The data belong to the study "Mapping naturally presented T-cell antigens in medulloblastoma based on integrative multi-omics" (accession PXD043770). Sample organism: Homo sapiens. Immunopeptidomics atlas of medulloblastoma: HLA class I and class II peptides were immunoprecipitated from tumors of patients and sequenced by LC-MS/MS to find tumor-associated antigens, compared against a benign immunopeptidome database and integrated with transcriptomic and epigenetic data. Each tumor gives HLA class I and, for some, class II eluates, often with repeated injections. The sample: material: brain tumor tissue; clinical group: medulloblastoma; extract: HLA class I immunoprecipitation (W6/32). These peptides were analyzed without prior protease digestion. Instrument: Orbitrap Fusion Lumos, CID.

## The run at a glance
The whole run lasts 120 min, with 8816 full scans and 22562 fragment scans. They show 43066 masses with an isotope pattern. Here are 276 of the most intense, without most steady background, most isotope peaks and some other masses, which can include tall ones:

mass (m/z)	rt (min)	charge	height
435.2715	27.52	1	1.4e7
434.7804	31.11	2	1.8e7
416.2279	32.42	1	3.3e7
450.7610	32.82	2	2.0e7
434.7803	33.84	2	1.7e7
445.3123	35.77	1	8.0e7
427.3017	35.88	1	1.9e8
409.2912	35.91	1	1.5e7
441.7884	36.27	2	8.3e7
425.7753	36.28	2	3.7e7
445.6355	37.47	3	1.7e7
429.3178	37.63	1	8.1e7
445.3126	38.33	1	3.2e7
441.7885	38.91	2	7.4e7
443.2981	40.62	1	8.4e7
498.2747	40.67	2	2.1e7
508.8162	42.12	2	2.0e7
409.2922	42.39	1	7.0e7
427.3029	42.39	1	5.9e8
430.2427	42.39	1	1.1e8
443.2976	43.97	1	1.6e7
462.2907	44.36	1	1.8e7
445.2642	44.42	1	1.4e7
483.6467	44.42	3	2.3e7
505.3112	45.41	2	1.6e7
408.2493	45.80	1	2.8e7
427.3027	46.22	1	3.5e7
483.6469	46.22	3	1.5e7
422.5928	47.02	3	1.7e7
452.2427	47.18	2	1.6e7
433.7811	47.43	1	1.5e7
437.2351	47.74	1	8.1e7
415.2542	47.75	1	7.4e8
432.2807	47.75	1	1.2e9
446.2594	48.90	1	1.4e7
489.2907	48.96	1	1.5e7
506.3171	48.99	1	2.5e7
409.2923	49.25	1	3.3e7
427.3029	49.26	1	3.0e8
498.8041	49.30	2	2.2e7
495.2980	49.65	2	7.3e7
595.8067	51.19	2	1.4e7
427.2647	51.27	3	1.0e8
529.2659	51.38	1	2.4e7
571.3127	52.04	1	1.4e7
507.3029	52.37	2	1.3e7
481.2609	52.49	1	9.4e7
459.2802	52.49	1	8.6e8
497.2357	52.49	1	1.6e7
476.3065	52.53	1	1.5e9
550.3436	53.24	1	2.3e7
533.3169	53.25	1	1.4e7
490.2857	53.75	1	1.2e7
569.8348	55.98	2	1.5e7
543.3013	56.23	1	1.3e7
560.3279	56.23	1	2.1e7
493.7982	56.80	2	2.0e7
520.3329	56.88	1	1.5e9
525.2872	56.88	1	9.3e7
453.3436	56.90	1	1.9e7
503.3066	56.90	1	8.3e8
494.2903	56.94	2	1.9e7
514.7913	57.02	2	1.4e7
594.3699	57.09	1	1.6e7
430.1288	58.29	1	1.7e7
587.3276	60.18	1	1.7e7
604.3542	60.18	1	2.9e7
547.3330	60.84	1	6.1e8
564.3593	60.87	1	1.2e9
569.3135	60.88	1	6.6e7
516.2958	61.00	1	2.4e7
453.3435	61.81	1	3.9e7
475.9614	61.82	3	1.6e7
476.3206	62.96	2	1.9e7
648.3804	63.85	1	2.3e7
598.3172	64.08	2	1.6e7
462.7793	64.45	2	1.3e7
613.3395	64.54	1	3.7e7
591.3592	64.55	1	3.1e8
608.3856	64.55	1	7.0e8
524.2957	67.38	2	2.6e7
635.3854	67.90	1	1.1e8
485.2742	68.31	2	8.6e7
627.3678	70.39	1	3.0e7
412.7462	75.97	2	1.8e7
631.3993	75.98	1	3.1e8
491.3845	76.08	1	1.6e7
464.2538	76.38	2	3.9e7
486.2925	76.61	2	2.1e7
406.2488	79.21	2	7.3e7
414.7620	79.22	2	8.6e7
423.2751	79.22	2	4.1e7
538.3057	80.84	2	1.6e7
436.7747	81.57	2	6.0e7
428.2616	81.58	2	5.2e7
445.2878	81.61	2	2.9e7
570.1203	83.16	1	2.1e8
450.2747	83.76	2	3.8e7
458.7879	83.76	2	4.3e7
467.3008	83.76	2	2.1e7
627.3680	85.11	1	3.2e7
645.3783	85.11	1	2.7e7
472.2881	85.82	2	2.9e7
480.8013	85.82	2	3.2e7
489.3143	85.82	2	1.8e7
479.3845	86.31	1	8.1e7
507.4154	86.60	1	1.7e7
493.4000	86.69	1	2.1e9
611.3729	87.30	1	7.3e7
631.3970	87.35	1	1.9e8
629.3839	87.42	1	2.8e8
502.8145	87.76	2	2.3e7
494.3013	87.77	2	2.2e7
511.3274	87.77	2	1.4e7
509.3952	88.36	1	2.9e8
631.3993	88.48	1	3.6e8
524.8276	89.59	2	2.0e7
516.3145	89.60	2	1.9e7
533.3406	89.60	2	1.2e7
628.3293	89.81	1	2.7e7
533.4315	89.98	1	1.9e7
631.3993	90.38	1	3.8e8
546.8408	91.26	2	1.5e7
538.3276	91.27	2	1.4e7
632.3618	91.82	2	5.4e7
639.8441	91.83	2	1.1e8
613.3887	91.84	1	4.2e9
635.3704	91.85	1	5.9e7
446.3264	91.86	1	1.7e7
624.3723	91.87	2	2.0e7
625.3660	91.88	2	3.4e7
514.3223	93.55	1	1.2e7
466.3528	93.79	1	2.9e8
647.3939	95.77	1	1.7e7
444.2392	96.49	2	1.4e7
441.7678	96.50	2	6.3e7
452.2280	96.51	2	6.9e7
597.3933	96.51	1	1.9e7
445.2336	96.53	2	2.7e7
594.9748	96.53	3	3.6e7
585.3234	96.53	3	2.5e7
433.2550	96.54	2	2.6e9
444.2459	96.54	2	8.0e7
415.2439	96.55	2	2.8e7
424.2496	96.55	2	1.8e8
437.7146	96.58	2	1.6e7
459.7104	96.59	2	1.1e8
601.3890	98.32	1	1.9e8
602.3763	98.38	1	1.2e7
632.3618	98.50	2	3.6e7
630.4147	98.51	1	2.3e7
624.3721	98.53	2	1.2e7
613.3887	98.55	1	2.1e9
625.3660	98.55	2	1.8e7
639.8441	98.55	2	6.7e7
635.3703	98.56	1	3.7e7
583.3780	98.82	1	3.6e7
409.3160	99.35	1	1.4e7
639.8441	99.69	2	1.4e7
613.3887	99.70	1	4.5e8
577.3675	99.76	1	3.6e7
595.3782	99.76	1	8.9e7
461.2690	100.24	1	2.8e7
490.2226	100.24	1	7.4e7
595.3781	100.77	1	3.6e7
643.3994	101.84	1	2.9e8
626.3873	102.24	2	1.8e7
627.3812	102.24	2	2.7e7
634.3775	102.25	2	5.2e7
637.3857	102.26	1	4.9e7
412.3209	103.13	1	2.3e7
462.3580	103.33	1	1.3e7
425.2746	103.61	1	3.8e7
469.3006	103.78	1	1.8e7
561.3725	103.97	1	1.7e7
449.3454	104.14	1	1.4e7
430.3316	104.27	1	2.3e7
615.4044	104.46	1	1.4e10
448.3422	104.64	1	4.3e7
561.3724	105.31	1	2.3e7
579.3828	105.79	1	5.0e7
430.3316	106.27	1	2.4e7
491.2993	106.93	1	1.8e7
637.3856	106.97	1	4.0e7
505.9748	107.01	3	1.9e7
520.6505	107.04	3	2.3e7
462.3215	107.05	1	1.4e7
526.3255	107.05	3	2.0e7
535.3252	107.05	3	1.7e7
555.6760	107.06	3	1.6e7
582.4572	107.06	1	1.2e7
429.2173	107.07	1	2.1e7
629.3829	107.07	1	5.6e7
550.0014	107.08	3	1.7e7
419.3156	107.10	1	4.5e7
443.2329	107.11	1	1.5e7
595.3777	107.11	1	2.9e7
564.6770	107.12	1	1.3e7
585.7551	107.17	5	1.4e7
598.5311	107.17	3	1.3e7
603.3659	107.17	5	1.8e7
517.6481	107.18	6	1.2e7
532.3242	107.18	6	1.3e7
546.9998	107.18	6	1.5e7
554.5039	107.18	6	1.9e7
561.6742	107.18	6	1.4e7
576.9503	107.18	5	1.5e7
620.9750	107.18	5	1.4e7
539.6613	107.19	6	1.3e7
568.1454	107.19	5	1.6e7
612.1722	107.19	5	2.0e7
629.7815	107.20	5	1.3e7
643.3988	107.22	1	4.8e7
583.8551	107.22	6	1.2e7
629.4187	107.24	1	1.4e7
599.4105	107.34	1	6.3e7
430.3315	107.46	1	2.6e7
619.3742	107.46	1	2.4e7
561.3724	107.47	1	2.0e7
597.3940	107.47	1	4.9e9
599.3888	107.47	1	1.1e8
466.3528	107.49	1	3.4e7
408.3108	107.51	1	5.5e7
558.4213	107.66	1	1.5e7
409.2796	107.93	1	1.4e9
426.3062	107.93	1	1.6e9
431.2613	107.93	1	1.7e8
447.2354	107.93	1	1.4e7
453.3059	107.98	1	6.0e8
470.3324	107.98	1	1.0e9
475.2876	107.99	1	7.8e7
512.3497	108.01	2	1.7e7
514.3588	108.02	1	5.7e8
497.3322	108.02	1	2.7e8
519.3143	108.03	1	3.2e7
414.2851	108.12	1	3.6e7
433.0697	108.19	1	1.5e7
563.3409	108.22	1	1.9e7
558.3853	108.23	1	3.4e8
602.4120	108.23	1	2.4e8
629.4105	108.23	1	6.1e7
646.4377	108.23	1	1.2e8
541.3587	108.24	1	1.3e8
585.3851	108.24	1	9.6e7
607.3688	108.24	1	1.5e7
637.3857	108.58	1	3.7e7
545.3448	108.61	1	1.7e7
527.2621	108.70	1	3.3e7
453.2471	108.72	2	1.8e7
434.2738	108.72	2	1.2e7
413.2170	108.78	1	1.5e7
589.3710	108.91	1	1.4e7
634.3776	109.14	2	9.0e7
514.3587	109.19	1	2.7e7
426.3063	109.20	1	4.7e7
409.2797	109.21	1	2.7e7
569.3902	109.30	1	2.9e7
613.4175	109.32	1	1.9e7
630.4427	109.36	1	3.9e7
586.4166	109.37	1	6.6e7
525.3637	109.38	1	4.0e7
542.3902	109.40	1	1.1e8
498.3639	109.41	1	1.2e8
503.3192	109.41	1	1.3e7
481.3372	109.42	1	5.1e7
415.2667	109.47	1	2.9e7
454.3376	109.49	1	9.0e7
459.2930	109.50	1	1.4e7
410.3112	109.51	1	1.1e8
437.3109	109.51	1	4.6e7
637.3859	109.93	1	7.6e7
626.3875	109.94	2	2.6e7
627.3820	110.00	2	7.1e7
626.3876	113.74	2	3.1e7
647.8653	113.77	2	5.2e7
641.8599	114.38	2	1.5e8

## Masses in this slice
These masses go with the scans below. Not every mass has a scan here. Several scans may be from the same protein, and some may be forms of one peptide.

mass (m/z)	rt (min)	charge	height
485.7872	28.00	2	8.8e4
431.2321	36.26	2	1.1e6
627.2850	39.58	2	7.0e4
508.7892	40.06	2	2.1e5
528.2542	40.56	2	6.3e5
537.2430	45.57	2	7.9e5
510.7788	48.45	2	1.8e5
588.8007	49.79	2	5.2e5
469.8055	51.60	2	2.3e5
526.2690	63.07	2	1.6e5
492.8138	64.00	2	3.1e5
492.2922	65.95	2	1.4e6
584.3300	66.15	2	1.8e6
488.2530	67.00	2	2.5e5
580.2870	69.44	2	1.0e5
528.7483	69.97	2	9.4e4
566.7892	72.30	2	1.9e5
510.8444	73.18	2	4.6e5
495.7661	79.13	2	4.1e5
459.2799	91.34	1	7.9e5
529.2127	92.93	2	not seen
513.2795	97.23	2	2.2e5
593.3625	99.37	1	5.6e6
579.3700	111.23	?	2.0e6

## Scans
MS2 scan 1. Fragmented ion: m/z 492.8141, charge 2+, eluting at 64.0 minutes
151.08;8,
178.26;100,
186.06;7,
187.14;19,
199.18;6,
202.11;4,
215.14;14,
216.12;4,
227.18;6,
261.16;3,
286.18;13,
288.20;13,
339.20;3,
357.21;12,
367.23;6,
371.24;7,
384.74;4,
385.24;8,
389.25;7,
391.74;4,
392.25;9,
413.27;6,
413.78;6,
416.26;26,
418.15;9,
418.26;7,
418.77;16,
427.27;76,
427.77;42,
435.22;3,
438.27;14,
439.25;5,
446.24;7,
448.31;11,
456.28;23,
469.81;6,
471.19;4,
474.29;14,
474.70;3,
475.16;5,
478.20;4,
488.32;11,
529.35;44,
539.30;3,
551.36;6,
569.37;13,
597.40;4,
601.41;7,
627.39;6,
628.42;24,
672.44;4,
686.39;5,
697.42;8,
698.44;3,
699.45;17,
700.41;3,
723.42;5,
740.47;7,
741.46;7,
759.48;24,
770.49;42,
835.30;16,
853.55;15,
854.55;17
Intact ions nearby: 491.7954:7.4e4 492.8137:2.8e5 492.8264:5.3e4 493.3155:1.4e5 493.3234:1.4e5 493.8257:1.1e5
Peaks accounted for: 288.20 [y2], 416.26 [y3], 529.35 [y4], 628.42 [y5], 699.45 [y6], 770.49 [y7], 215.14 [b2], 286.18 [b3], 357.21 [b4], 456.28 [b5], 569.37 [b6], 697.42 [b7], 427.27 [b8++], 339.20 [b4-H2O], 438.27 [b5-H2O], 551.36 [b6-H2O], 418.26 [b8-H2O++], 187.14 [a2]
Peptide: TLAAVLQRI
P(correct): 99%
Source protein: Hexokinase-2 (HK2, P52789)

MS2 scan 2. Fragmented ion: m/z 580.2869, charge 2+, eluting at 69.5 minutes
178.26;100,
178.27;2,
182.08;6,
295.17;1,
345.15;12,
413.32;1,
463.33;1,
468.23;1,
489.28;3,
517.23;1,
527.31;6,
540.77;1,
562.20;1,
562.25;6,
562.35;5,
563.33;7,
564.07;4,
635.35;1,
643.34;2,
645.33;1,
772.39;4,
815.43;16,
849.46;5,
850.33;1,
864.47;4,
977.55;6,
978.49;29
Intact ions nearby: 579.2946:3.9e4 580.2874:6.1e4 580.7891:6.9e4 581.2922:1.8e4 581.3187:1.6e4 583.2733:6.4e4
Peaks accounted for: 182.08 [y1], 345.15 [y2], 643.34 [y5], 772.39 [y6], 468.23 [y7++], 517.23 [b4], 645.33 [b5], 815.43 [b7], 978.49 [b8]
Peptide: [-17.0265]-QLYEKGLYY
P(correct): 99%
Source protein: WD repeat-containing protein 19 (WDR19, Q8NEZ3)

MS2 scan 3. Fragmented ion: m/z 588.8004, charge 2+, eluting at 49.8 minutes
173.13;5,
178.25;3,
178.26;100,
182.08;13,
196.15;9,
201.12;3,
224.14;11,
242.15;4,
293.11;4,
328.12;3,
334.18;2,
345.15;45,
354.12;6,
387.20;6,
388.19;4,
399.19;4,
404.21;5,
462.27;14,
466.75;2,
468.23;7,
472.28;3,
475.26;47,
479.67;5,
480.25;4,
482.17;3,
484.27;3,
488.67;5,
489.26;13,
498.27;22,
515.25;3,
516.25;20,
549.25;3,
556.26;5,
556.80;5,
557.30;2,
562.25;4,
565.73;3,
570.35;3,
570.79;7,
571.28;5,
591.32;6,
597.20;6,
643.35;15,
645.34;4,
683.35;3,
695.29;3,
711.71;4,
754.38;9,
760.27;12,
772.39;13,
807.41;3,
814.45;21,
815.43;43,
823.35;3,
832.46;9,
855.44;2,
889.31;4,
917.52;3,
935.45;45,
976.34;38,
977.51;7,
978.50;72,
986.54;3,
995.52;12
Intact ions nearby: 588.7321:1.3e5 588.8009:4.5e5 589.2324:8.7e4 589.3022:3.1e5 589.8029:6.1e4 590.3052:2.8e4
Compared with scan 2, the neutral mass is about 17.03 Da heavier. The peaks in common include that scan's y1, y2, y5, y6 and y7++. Shifted by that mass: scan 2's b7 to 832.46, b8 to 995.52.
Peaks accounted for: 182.08 [y1], 345.15 [y2], 515.25 [y4], 643.35 [y5], 772.39 [y6], 935.45 [y7], 468.23 [y7++], 242.15 [b2], 832.46 [b7], 995.52 [b8], 498.27 [b8++], 754.38 [y6-H2O], 224.14 [b2-H2O], 387.20 [b3-H2O], 388.19 [b3-NH3], 516.25 [b4-H2O], 814.45 [b7-H2O], 815.43 [b7-NH3], 977.51 [b8-H2O], 978.50 [b8-NH3], 489.26 [b8-H2O++], 293.11 [internal-YE], 334.18 [internal-GLY], 462.27 [internal-KGLY]
Peptide: QLYEKGLYY
P(correct): 99%
Source protein: WD repeat-containing protein 19 (WDR19, Q8NEZ3)

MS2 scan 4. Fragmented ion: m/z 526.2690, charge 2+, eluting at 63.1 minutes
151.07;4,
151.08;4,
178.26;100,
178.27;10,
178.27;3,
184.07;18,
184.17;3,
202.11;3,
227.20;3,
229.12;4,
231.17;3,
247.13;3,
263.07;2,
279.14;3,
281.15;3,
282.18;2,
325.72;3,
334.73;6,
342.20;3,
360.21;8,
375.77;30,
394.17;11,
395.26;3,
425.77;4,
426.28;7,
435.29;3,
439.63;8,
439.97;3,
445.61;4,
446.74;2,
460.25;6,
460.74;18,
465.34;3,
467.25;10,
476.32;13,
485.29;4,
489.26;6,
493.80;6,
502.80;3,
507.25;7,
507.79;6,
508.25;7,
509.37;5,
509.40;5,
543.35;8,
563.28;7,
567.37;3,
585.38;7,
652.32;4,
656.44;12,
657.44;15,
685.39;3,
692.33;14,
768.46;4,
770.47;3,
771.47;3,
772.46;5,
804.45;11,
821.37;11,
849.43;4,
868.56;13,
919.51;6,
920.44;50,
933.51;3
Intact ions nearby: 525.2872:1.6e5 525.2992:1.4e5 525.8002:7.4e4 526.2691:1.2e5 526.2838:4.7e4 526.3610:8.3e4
Peaks accounted for: 231.17 [y2], 360.21 [y3], 489.26 [y4], 652.32 [y5], 563.28 [b5], 692.33 [b6], 821.37 [b7], 920.44 [b8], 342.20 [y3-H2O]
Peptide: ALSQYEEVL
P(correct): 99%
Source protein: Ras-GEF domain-containing family member 1B (RASGEF1B, Q0VAM2)
Probably co-isolated: KLSTIIDM[+15.9949]L (2+), giving 279.14 [y2], 394.17 [y3], 507.25 [y4], 543.35 [b5], 656.44 [b6]

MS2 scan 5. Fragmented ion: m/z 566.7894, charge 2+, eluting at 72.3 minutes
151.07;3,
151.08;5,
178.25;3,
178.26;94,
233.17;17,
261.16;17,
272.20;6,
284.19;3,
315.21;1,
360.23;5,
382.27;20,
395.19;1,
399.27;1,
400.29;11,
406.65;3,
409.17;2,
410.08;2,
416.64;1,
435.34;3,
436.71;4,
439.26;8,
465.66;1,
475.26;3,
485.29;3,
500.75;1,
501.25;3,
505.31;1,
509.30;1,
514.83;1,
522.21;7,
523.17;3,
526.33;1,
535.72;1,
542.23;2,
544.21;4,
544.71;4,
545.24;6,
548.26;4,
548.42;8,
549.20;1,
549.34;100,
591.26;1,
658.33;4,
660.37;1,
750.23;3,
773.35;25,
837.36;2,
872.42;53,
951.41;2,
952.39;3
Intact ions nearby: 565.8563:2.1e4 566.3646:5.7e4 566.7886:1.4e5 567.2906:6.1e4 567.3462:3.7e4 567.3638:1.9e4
Peaks accounted for: 545.24 [y4], 658.33 [y5], 773.35 [y6], 872.42 [y7], 436.71 [y7++], 261.16 [b2], 360.23 [b3], 475.26 [b4], 501.25 [b8++], 233.17 [a2]
Peptide: FLVDIM[+15.9949]EHL
P(correct): 99%
Source protein: EPM2A-interacting protein 1 (EPM2AIP1, Q7L775)

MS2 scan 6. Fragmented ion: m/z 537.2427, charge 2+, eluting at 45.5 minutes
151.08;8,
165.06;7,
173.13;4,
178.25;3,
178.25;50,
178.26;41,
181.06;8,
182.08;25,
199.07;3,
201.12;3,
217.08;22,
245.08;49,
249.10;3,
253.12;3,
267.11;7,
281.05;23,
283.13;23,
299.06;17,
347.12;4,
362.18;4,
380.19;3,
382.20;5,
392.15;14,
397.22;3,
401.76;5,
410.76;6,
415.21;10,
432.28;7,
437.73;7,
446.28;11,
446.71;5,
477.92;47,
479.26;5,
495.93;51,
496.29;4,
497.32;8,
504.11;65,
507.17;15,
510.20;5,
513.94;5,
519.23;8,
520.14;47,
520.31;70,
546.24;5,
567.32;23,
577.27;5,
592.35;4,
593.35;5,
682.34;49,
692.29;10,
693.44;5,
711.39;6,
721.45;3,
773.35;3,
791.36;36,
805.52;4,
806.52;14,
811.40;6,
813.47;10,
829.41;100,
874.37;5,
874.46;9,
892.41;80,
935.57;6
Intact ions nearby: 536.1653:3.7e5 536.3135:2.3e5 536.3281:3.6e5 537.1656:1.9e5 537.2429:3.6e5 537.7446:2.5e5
Peaks accounted for: 182.08 [y1], 283.13 [y2], 382.20 [y3], 567.32 [y5], 682.34 [y6], 829.41 [y7], 415.21 [y7++], 245.08 [b2], 392.15 [b3], 507.17 [b4], 692.29 [b6], 791.36 [b7], 892.41 [b8], 446.71 [b8++], 811.40 [y7-H2O], 773.35 [b7-H2O], 217.08 [a2], 173.13 [internal-VT-CO], 201.12 [internal-VT]
Peptide: DEFDGKVTY
P(correct): 99%
Source protein: ATP-dependent RNA helicase DDX1 (DDX1, Q92499)
Probably co-isolated: HEIVLKVAY (2+), giving 253.12 [y2], 267.11 [b2], 380.19 [b3], 479.26 [b4], 592.35 [b5], 805.52 [y7]

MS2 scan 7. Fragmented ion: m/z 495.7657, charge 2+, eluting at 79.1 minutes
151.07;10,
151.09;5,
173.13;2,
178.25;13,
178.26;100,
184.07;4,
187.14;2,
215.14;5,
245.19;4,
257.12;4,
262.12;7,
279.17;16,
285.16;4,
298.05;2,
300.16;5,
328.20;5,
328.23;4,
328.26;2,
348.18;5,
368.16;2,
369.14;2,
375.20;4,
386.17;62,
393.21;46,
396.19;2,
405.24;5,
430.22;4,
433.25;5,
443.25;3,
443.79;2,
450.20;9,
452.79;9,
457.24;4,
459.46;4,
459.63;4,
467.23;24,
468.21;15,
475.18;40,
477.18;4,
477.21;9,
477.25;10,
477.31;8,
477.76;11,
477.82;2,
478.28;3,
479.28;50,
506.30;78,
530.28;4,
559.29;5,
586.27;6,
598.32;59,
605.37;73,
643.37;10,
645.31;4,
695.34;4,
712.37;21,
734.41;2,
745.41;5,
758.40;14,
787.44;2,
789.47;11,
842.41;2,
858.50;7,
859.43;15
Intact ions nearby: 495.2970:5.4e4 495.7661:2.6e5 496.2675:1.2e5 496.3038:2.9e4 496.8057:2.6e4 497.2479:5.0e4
Peaks accounted for: 279.17 [y2], 393.21 [y3], 506.30 [y4], 605.37 [y5], 734.41 [y6], 257.12 [b3], 386.17 [b4], 598.32 [b6], 712.37 [b7], 859.43 [b8], 375.20 [y3-H2O], 787.44 [y7-H2O], 368.16 [b4-H2O], 369.14 [b4-NH3], 467.23 [b5-H2O], 468.21 [b5-NH3], 695.34 [b7-NH3], 842.41 [b8-NH3], 262.12 [internal-NF], 300.16 [internal-AEV]
Peptide: GQAEVLNFL
P(correct): 99%
Source protein: AP-4 complex subunit beta-1 (AP4B1, Q9Y6B7)

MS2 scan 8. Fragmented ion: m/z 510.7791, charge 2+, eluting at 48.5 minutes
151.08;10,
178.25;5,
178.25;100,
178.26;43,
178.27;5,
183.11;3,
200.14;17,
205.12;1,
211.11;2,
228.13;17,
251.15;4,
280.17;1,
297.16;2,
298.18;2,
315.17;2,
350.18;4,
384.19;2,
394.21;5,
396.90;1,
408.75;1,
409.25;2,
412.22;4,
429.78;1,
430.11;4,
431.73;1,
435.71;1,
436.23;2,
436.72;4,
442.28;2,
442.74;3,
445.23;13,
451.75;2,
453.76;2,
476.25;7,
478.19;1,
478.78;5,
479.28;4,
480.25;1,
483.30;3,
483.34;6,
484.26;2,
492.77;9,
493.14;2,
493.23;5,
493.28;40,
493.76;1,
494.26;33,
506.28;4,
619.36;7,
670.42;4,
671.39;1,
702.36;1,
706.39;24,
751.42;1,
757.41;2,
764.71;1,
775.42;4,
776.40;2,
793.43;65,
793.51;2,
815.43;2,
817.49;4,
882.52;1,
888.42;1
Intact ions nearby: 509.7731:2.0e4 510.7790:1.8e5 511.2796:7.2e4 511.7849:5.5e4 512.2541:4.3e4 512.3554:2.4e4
Peaks accounted for: 350.18 [y3], 506.28 [y4], 619.36 [y5], 706.39 [y6], 793.43 [y7], 453.76 [y8++], 228.13 [b2], 315.17 [b3], 671.39 [b6], 445.23 [b8++], 442.28 [y4-CH4SO], 775.42 [y7-H2O], 776.40 [y7-NH3], 211.11 [b2-NH3], 297.16 [b3-H2O], 384.19 [b4-H2O], 436.23 [b8-H2O++], 436.72 [b8-NH3++], 200.14 [a2], 478.78 [precursor-CH4SO++]
Peptide: NLSSIRAM[+15.9949]L
P(correct): 99%
Source protein: RING finger and SPRY domain-containing protein 1 (RSPRY1, Q96DX4)

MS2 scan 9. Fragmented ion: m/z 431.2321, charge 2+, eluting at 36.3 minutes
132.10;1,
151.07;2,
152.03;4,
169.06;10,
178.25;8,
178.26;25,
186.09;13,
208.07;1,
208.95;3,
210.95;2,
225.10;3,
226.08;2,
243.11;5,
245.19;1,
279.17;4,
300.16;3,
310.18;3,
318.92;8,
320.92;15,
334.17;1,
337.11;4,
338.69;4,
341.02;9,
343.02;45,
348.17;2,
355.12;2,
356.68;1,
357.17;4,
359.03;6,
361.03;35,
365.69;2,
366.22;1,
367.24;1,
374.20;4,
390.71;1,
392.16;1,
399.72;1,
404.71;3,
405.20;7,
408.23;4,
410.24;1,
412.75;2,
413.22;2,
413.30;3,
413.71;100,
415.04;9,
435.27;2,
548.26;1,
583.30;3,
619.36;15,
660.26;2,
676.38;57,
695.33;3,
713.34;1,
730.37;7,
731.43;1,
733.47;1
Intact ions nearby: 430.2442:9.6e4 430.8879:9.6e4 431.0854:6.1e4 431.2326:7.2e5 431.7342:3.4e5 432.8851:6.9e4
Peaks accounted for: 132.10 [y1], 279.17 [y2], 435.27 [y3], 619.36 [y5], 310.18 [y5++], 676.38 [y6], 338.69 [y6++], 186.09 [b2], 243.11 [b3], 583.30 [b6], 730.37 [b7], 365.69 [b7++], 169.06 [b2-NH3], 225.10 [b3-H2O], 226.08 [b3-NH3], 713.34 [b7-NH3], 356.68 [b7-H2O++], 357.17 [b7-NH3++]
Peptide: GQGPSRFI
P(correct): 99%
Source protein: Sestrin-1 (SESN1, Q9Y6P5)

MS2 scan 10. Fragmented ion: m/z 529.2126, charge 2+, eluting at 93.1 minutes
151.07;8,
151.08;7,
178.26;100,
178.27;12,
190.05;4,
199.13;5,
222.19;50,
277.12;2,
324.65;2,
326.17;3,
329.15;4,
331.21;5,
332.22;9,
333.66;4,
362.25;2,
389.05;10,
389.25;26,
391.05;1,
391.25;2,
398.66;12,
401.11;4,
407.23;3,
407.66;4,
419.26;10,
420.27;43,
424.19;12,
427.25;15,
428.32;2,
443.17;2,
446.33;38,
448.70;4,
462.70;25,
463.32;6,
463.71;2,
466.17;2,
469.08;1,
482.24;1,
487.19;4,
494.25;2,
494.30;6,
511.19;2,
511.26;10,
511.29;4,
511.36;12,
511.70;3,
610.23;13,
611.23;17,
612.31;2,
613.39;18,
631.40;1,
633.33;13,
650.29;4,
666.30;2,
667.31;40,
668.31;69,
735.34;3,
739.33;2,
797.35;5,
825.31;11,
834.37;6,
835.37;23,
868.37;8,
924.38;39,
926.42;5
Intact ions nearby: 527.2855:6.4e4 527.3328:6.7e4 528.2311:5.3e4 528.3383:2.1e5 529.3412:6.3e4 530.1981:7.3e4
Peaks accounted for: 739.33 [y6], 868.37 [y7], 190.05 [b1], 466.17 [b3], 825.31 [b6], 924.38 [b7]
Peptide: [+42.0106]-M[+15.9949]EFPFDVD
P(correct): 90%
Source protein: Alpha-tubulin N-acetyltransferase 1 (ATAT1, Q5SQI0)

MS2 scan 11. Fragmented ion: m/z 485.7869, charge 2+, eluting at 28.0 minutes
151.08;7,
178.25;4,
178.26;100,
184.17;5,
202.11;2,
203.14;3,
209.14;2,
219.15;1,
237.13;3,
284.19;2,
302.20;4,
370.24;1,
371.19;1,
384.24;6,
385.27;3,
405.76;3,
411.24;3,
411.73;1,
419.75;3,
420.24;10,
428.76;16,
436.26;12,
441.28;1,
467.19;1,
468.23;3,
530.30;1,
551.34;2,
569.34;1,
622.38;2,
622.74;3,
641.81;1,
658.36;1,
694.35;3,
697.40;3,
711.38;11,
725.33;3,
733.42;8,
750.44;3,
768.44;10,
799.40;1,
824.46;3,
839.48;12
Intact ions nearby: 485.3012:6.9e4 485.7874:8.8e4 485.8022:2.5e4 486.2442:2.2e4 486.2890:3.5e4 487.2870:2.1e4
Peaks accounted for: 203.14 [y2], 530.30 [y5], 658.36 [y6], 441.28 [b4], 569.34 [b5], 697.40 [b6], 768.44 [b7], 839.48 [b8], 420.24 [b8++], 411.24 [b8-H2O++], 411.73 [b8-NH3++]
Peptide: KLAQQQAAL
P(correct): 99%
Source protein: Splicing factor 3B subunit 2 (SF3B2, Q13435)

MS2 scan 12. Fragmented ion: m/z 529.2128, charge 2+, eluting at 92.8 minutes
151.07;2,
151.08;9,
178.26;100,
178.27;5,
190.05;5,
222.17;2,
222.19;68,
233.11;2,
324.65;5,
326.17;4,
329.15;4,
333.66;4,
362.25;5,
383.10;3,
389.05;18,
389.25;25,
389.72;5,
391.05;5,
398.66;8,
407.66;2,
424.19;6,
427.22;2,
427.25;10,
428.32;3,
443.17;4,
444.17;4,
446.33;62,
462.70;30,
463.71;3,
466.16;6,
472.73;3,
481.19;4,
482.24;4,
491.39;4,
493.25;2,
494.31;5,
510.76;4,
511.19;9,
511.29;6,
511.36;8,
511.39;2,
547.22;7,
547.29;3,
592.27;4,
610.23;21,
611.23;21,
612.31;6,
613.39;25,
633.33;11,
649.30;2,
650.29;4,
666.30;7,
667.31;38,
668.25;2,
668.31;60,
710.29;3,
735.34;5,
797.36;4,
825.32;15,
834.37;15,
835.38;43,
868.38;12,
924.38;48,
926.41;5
Same precursor as scan 10 and at about the same time. The peaks in common include that scan's b1, b3, b6, b7 and y7.
Peaks accounted for: 233.11 [y2], 592.27 [y5], 868.38 [y7], 190.05 [b1], 466.16 [b3], 710.29 [b5], 825.32 [b6], 924.38 [b7]
Peptide: [+42.0106]-M[+15.9949]EFPFDVD
P(correct): 90%
Source protein: Alpha-tubulin N-acetyltransferase 1 (ATAT1, Q5SQI0)

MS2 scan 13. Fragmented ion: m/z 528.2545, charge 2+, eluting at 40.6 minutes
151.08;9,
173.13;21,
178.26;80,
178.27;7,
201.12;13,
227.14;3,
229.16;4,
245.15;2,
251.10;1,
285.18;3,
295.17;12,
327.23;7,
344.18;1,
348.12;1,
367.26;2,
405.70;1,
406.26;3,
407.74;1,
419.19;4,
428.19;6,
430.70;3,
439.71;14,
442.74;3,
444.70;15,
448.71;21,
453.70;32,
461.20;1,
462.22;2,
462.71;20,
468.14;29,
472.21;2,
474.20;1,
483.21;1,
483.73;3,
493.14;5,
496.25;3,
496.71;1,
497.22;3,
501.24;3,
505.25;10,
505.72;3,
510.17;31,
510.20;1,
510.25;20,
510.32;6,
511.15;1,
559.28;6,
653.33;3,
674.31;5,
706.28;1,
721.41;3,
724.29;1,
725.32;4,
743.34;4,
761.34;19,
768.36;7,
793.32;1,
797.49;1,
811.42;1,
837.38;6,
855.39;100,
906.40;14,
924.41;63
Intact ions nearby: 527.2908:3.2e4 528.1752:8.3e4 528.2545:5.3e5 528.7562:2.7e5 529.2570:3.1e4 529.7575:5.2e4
Peaks accounted for: 295.17 [y2], 497.22 [y4], 653.33 [y5], 768.36 [y6], 855.39 [y7], 428.19 [y7++], 201.12 [b2], 559.28 [b5], 674.31 [b6], 761.34 [b7], 924.41 [b8], 462.71 [b8++], 837.38 [y7-H2O], 419.19 [y7-H2O++], 743.34 [b7-H2O], 906.40 [b8-H2O], 453.70 [b8-H2O++], 173.13 [a2], 251.10 [internal-SY]
Peptide: SLSDRDSYL
P(correct): 99%
Source protein: mRNA decay activator protein ZFP36L2 (ZFP36L2, P47974)

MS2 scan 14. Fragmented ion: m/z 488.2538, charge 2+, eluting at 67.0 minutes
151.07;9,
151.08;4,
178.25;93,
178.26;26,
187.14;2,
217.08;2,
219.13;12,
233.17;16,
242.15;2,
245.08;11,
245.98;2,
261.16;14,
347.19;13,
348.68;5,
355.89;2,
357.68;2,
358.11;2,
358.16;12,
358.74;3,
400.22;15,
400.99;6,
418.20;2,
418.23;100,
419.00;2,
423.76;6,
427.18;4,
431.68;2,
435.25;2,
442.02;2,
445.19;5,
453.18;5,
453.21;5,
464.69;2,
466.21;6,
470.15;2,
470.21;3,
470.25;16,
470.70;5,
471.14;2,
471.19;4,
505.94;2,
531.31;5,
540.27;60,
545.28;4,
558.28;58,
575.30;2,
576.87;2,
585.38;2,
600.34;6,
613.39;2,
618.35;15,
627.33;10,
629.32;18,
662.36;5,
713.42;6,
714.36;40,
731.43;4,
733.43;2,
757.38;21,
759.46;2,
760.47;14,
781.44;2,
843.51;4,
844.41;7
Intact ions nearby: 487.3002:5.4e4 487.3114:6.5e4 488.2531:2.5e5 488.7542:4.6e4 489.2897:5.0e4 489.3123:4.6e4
Peaks accounted for: 219.13 [y2], 347.19 [y3], 418.23 [y4], 531.31 [y5], 618.35 [y6], 731.43 [y7], 245.08 [b2], 358.16 [b3], 445.19 [b4], 558.28 [b5], 629.32 [b6], 757.38 [b7], 844.41 [b8], 400.22 [y4-H2O], 600.34 [y6-H2O], 713.42 [y7-H2O], 427.18 [b4-H2O], 540.27 [b5-H2O], 217.08 [a2]
Peptide: DEISIAQSL
P(correct): 99%
Source protein: Rho GTPase-activating protein 42 (ARHGAP42, A6NI28)

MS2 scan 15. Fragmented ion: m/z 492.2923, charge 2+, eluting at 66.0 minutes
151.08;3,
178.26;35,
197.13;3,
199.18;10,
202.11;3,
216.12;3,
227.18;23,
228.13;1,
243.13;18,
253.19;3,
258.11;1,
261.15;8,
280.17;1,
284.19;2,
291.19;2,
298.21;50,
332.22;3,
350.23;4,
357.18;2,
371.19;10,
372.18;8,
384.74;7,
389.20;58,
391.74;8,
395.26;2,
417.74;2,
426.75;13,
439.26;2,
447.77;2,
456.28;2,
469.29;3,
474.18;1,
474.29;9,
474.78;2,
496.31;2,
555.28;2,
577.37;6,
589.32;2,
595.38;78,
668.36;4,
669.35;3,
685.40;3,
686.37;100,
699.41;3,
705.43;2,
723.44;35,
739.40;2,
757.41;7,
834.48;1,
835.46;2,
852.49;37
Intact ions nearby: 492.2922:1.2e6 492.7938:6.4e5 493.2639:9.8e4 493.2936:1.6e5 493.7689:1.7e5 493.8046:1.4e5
Peaks accounted for: 261.15 [y2], 389.20 [y3], 589.32 [y5], 686.37 [y6], 757.41 [y7], 227.18 [b2], 298.21 [b3], 395.26 [b4], 496.31 [b5], 595.38 [b6], 723.44 [b7], 852.49 [b8], 243.13 [y2-H2O], 371.19 [y3-H2O], 372.18 [y3-NH3], 668.36 [y6-H2O], 669.35 [y6-NH3], 739.40 [y7-H2O], 577.37 [b6-H2O], 705.43 [b7-H2O], 834.48 [b8-H2O], 835.46 [b8-NH3], 199.18 [a2], 228.13 [internal-VQ], 258.11 [internal-QE], 357.18 [internal-VQE], 555.28 [internal-PTVQE]
Peptide: ILAPTVQEL
P(correct): 99%
Source protein: ATP-dependent RNA helicase DDX1 (DDX1, Q92499)

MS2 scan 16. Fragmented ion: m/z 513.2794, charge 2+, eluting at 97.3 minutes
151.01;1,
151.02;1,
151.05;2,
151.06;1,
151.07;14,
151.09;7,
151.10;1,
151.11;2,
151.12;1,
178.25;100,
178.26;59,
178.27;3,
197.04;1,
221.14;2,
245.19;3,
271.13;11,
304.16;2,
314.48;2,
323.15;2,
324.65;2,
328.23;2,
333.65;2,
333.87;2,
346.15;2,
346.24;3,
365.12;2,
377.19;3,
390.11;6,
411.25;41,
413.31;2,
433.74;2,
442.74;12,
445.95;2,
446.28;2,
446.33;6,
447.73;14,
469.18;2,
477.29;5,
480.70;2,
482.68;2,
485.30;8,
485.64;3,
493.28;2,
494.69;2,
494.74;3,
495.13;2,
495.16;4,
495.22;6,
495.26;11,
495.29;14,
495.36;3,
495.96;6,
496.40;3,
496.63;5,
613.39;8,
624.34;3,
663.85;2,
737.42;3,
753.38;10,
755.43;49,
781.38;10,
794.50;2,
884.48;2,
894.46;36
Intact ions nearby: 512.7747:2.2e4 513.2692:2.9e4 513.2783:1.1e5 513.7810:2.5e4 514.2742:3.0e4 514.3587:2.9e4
Peaks accounted for: 245.19 [y2], 755.43 [y7], 884.48 [y8], 271.13 [b2], 781.38 [b7], 894.46 [b8], 737.42 [y7-H2O], 753.38 [a7], 624.34 [internal-PGQDLL]
Peptide: [+42.0106]-VEPGQDLLL
P(correct): 99%
Source protein: Protein strawberry notch homolog 1 (SBNO1, A3KN83)

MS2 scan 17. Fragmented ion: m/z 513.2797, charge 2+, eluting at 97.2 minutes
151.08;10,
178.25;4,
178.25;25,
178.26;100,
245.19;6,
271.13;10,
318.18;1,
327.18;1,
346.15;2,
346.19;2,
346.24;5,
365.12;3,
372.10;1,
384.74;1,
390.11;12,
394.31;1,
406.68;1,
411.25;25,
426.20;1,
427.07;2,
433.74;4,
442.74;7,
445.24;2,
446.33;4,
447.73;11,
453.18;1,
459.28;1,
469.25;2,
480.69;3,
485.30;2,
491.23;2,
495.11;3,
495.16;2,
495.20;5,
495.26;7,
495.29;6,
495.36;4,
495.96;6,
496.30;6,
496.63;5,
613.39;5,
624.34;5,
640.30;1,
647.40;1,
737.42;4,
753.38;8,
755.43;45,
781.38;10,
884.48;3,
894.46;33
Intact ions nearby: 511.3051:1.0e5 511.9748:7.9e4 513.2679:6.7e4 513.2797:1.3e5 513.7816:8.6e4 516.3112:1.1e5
Same precursor as scan 16 and at about the same time. Shared peaks include that scan's b2, b7, b8, y2, y7 and y8.
Peaks accounted for: 245.19 [y2], 755.43 [y7], 884.48 [y8], 271.13 [b2], 781.38 [b7], 894.46 [b8], 737.42 [y7-H2O], 753.38 [a7], 624.34 [internal-PGQDLL]
Peptide: [+42.0106]-VEPGQDLLL
P(correct): 99%
Source protein: Protein strawberry notch homolog 1 (SBNO1, A3KN83)

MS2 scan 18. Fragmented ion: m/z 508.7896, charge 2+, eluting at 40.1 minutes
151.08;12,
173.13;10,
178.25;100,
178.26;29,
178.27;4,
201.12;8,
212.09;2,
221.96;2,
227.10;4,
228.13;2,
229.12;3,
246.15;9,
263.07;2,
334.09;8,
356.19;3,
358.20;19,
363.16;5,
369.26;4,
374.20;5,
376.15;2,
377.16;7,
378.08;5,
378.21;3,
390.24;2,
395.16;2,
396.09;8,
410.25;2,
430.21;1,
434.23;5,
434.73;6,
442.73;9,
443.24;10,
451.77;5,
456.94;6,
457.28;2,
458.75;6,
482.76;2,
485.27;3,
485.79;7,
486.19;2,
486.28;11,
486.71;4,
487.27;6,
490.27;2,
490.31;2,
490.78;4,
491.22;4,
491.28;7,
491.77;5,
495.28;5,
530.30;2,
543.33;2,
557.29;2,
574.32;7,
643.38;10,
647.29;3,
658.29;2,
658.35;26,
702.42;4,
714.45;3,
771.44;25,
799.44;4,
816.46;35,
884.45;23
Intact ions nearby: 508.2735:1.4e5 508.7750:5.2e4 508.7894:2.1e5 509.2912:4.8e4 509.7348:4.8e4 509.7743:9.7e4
Peaks accounted for: 246.15 [y2], 374.20 [y3], 574.32 [y5], 702.42 [y6], 816.46 [y7], 201.12 [b2], 530.30 [b5], 643.38 [b6], 771.44 [b7], 228.13 [y2-H2O], 229.12 [y2-NH3], 356.19 [y3-H2O], 557.29 [y5-NH3], 799.44 [y7-NH3], 434.73 [b8-NH3++], 173.13 [a2], 457.28 [internal-KSLQ]
Peptide: SLNKSLQNL
P(correct): 99%
Source protein: Regulatory-associated protein of mTOR (RPTOR, Q8N122)
Probably co-isolated: RLVSSDPEI (2+), giving 358.20 [y3], 369.26 [b3], 543.33 [b5], 647.29 [y6], 658.35 [b6], 884.45 [b8]

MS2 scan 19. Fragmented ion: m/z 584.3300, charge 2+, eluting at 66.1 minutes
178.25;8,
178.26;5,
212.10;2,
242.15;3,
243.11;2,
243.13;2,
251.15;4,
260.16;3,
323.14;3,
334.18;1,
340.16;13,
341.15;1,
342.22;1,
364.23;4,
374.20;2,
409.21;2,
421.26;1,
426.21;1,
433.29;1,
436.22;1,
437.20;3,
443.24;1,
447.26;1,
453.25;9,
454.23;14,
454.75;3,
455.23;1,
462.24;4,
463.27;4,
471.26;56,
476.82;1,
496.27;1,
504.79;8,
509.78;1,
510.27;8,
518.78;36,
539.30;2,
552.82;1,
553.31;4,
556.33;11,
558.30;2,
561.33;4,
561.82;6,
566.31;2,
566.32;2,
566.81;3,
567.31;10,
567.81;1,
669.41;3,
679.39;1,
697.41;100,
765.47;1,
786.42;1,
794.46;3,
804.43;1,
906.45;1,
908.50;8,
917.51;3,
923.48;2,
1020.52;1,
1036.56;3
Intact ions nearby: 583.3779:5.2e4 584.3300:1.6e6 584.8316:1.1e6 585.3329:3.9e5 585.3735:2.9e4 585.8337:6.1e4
Peaks accounted for: 260.16 [y2], 374.20 [y3], 471.26 [y4], 804.43 [y7], 917.51 [y8], 251.15 [b2], 364.23 [b3], 421.26 [b4], 697.41 [b6], 794.46 [b7], 908.50 [b8], 454.75 [b8++], 1036.56 [b9], 518.78 [b9++], 242.15 [y2-H2O], 243.13 [y2-NH3], 453.25 [y4-H2O], 454.23 [y4-NH3], 567.31 [y5-NH3], 566.31 [b5-H2O], 679.39 [b6-H2O], 509.78 [b9-H2O++], 510.27 [b9-NH3++], 669.41 [a6], 212.10 [internal-PN], 243.11 [internal-NQ], 334.18 [internal-LGY], 340.16 [internal-PNQ], 447.26 [internal-LGYL]
Peptide: LHLGYLPNQL
P(correct): 99%
Source protein: ATP-dependent RNA helicase DDX1 (DDX1, Q92499)

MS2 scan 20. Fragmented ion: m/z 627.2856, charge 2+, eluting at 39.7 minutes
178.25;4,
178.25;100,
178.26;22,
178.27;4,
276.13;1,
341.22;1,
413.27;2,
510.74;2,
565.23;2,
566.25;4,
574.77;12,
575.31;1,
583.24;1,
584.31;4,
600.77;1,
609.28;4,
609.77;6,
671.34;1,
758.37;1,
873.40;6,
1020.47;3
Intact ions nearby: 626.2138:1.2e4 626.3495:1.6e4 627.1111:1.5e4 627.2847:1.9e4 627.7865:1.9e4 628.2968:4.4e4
Peaks accounted for: 583.24 [y5], 341.22 [b3], 584.31 [b5], 671.34 [b6], 758.37 [b7], 873.40 [b8], 1020.47 [b9], 565.23 [y5-H2O]
Peptide: VLQENSSDFQS
P(correct): 90%
Source protein: Heterogeneous nuclear ribonucleoprotein H (HNRNPH1, P31943)

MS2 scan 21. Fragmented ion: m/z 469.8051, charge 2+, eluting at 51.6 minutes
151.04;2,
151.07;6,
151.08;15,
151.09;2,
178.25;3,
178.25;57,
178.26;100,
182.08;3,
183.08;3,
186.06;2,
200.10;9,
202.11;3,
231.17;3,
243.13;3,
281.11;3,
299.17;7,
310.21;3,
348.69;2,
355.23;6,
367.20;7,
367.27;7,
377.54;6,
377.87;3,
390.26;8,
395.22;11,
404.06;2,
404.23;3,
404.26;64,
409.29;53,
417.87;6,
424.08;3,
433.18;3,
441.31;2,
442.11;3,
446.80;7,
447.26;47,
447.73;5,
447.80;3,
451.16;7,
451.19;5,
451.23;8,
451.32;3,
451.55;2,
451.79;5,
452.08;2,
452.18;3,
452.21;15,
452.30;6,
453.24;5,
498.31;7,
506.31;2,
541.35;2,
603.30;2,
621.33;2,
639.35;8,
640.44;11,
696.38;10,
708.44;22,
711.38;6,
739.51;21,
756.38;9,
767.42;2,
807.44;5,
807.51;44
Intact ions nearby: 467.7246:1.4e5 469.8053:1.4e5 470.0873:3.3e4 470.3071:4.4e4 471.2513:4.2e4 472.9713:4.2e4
Peaks accounted for: 231.17 [y2], 441.31 [y4], 640.44 [y6], 739.51 [y7], 200.10 [b2], 299.17 [b3], 498.31 [b5], 708.44 [b7], 807.51 [b8], 404.26 [b8++], 183.08 [b2-NH3], 310.21 [internal-PLV]
Peptide: AQVKAPLVL
P(correct): 99%
Source protein: Parkinson disease protein 7 (PARK7, Q99497)

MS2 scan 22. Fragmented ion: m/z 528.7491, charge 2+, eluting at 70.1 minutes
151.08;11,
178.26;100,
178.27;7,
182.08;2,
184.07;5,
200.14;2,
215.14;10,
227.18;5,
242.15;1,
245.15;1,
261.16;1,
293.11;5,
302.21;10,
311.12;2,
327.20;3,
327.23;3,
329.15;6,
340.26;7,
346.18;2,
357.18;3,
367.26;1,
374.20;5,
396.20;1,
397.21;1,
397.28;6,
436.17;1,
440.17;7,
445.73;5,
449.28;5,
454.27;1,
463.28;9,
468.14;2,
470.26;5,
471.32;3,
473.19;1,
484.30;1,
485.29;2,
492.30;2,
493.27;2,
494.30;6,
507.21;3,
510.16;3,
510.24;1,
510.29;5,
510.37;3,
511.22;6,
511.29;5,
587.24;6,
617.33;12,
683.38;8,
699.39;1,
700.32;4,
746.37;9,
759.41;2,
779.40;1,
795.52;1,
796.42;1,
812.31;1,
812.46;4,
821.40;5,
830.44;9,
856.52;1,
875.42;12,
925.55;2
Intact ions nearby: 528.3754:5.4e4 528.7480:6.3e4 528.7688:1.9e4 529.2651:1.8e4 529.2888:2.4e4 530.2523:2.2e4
Peaks accounted for: 182.08 [y1], 311.12 [y2], 440.17 [y3], 587.24 [y4], 700.32 [y5], 357.18 [b3], 470.26 [b4], 617.33 [b5], 746.37 [b6], 875.42 [b7], 293.11 [y2-H2O]
Peptide: NEILFEEY
P(correct): 99%
Source protein: Actin-related protein 6 (ACTR6, Q9GZN1)

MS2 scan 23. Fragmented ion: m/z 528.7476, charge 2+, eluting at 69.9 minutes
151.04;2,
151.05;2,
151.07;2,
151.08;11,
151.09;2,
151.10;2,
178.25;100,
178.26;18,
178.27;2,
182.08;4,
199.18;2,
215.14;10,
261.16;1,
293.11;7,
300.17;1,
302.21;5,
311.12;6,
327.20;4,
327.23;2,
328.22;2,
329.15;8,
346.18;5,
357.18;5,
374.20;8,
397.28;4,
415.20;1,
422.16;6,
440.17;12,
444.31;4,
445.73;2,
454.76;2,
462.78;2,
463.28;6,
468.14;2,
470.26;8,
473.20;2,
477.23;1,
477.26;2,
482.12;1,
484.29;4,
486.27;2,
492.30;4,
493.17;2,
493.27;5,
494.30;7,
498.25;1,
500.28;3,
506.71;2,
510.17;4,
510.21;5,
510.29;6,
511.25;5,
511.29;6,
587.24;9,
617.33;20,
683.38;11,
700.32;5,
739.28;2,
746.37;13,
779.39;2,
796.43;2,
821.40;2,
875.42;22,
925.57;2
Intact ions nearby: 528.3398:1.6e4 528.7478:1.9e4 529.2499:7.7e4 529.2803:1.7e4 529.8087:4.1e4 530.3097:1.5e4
The same precursor as scan 22 and at about the same time. Shared peaks include that scan's b5, b6, b7, y1, y2, y3, y4 and y5.
Peaks accounted for: 182.08 [y1], 311.12 [y2], 440.17 [y3], 587.24 [y4], 700.32 [y5], 357.18 [b3], 470.26 [b4], 617.33 [b5], 746.37 [b6], 875.42 [b7], 293.11 [y2-H2O], 422.16 [y3-H2O]
Peptide: NEILFEEY
P(correct): 99%
Source protein: Actin-related protein 6 (ACTR6, Q9GZN1)

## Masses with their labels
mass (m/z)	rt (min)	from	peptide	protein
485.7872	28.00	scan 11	KLAQQQAAL	SF3B2
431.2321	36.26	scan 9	GQGPSRFI	SESN1
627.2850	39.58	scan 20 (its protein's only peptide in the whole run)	VLQENSSDFQS	HNRNPH1 (rests on one peptide)
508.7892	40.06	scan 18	SLNKSLQNL	RPTOR
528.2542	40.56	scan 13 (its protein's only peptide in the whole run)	SLSDRDSYL	ZFP36L2 (rests on one peptide)
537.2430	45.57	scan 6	DEFDGKVTY	DDX1
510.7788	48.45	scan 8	NLSSIRAM[+15.9949]L	RSPRY1
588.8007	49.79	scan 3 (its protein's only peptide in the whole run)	QLYEKGLYY	WDR19 (rests on one peptide)
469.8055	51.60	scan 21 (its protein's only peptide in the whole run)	AQVKAPLVL	PARK7 (rests on one peptide)
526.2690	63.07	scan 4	ALSQYEEVL	RASGEF1B
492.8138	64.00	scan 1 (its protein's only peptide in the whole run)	TLAAVLQRI	HK2 (rests on one peptide)
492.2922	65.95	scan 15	ILAPTVQEL	DDX1
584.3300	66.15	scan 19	LHLGYLPNQL	DDX1
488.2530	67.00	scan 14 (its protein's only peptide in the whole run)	DEISIAQSL	ARHGAP42 (rests on one peptide)
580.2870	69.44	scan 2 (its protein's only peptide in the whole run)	[-17.0265]-QLYEKGLYY	WDR19 (rests on one peptide)
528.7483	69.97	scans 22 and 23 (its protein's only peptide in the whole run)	NEILFEEY	ACTR6 (rests on one peptide)
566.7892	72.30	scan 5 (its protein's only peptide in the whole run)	FLVDIM[+15.9949]EHL	EPM2AIP1 (rests on one peptide)
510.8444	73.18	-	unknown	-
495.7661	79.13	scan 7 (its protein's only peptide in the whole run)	GQAEVLNFL	AP4B1 (rests on one peptide)
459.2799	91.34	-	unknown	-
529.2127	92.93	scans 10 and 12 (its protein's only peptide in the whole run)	[+42.0106]-M[+15.9949]EFPFDVD	ATAT1 (rests on one peptide)
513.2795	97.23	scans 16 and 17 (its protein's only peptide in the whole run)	[+42.0106]-VEPGQDLLL	SBNO1 (rests on one peptide)
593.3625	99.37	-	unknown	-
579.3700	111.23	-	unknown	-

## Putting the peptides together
- Scans 6, 15 and 19: 3 peptides of ATP-dependent RNA helicase DDX1 (DDX1, Q92499). These scans cover residues 682-690, 707-715 and 727-736 of its 740 residues.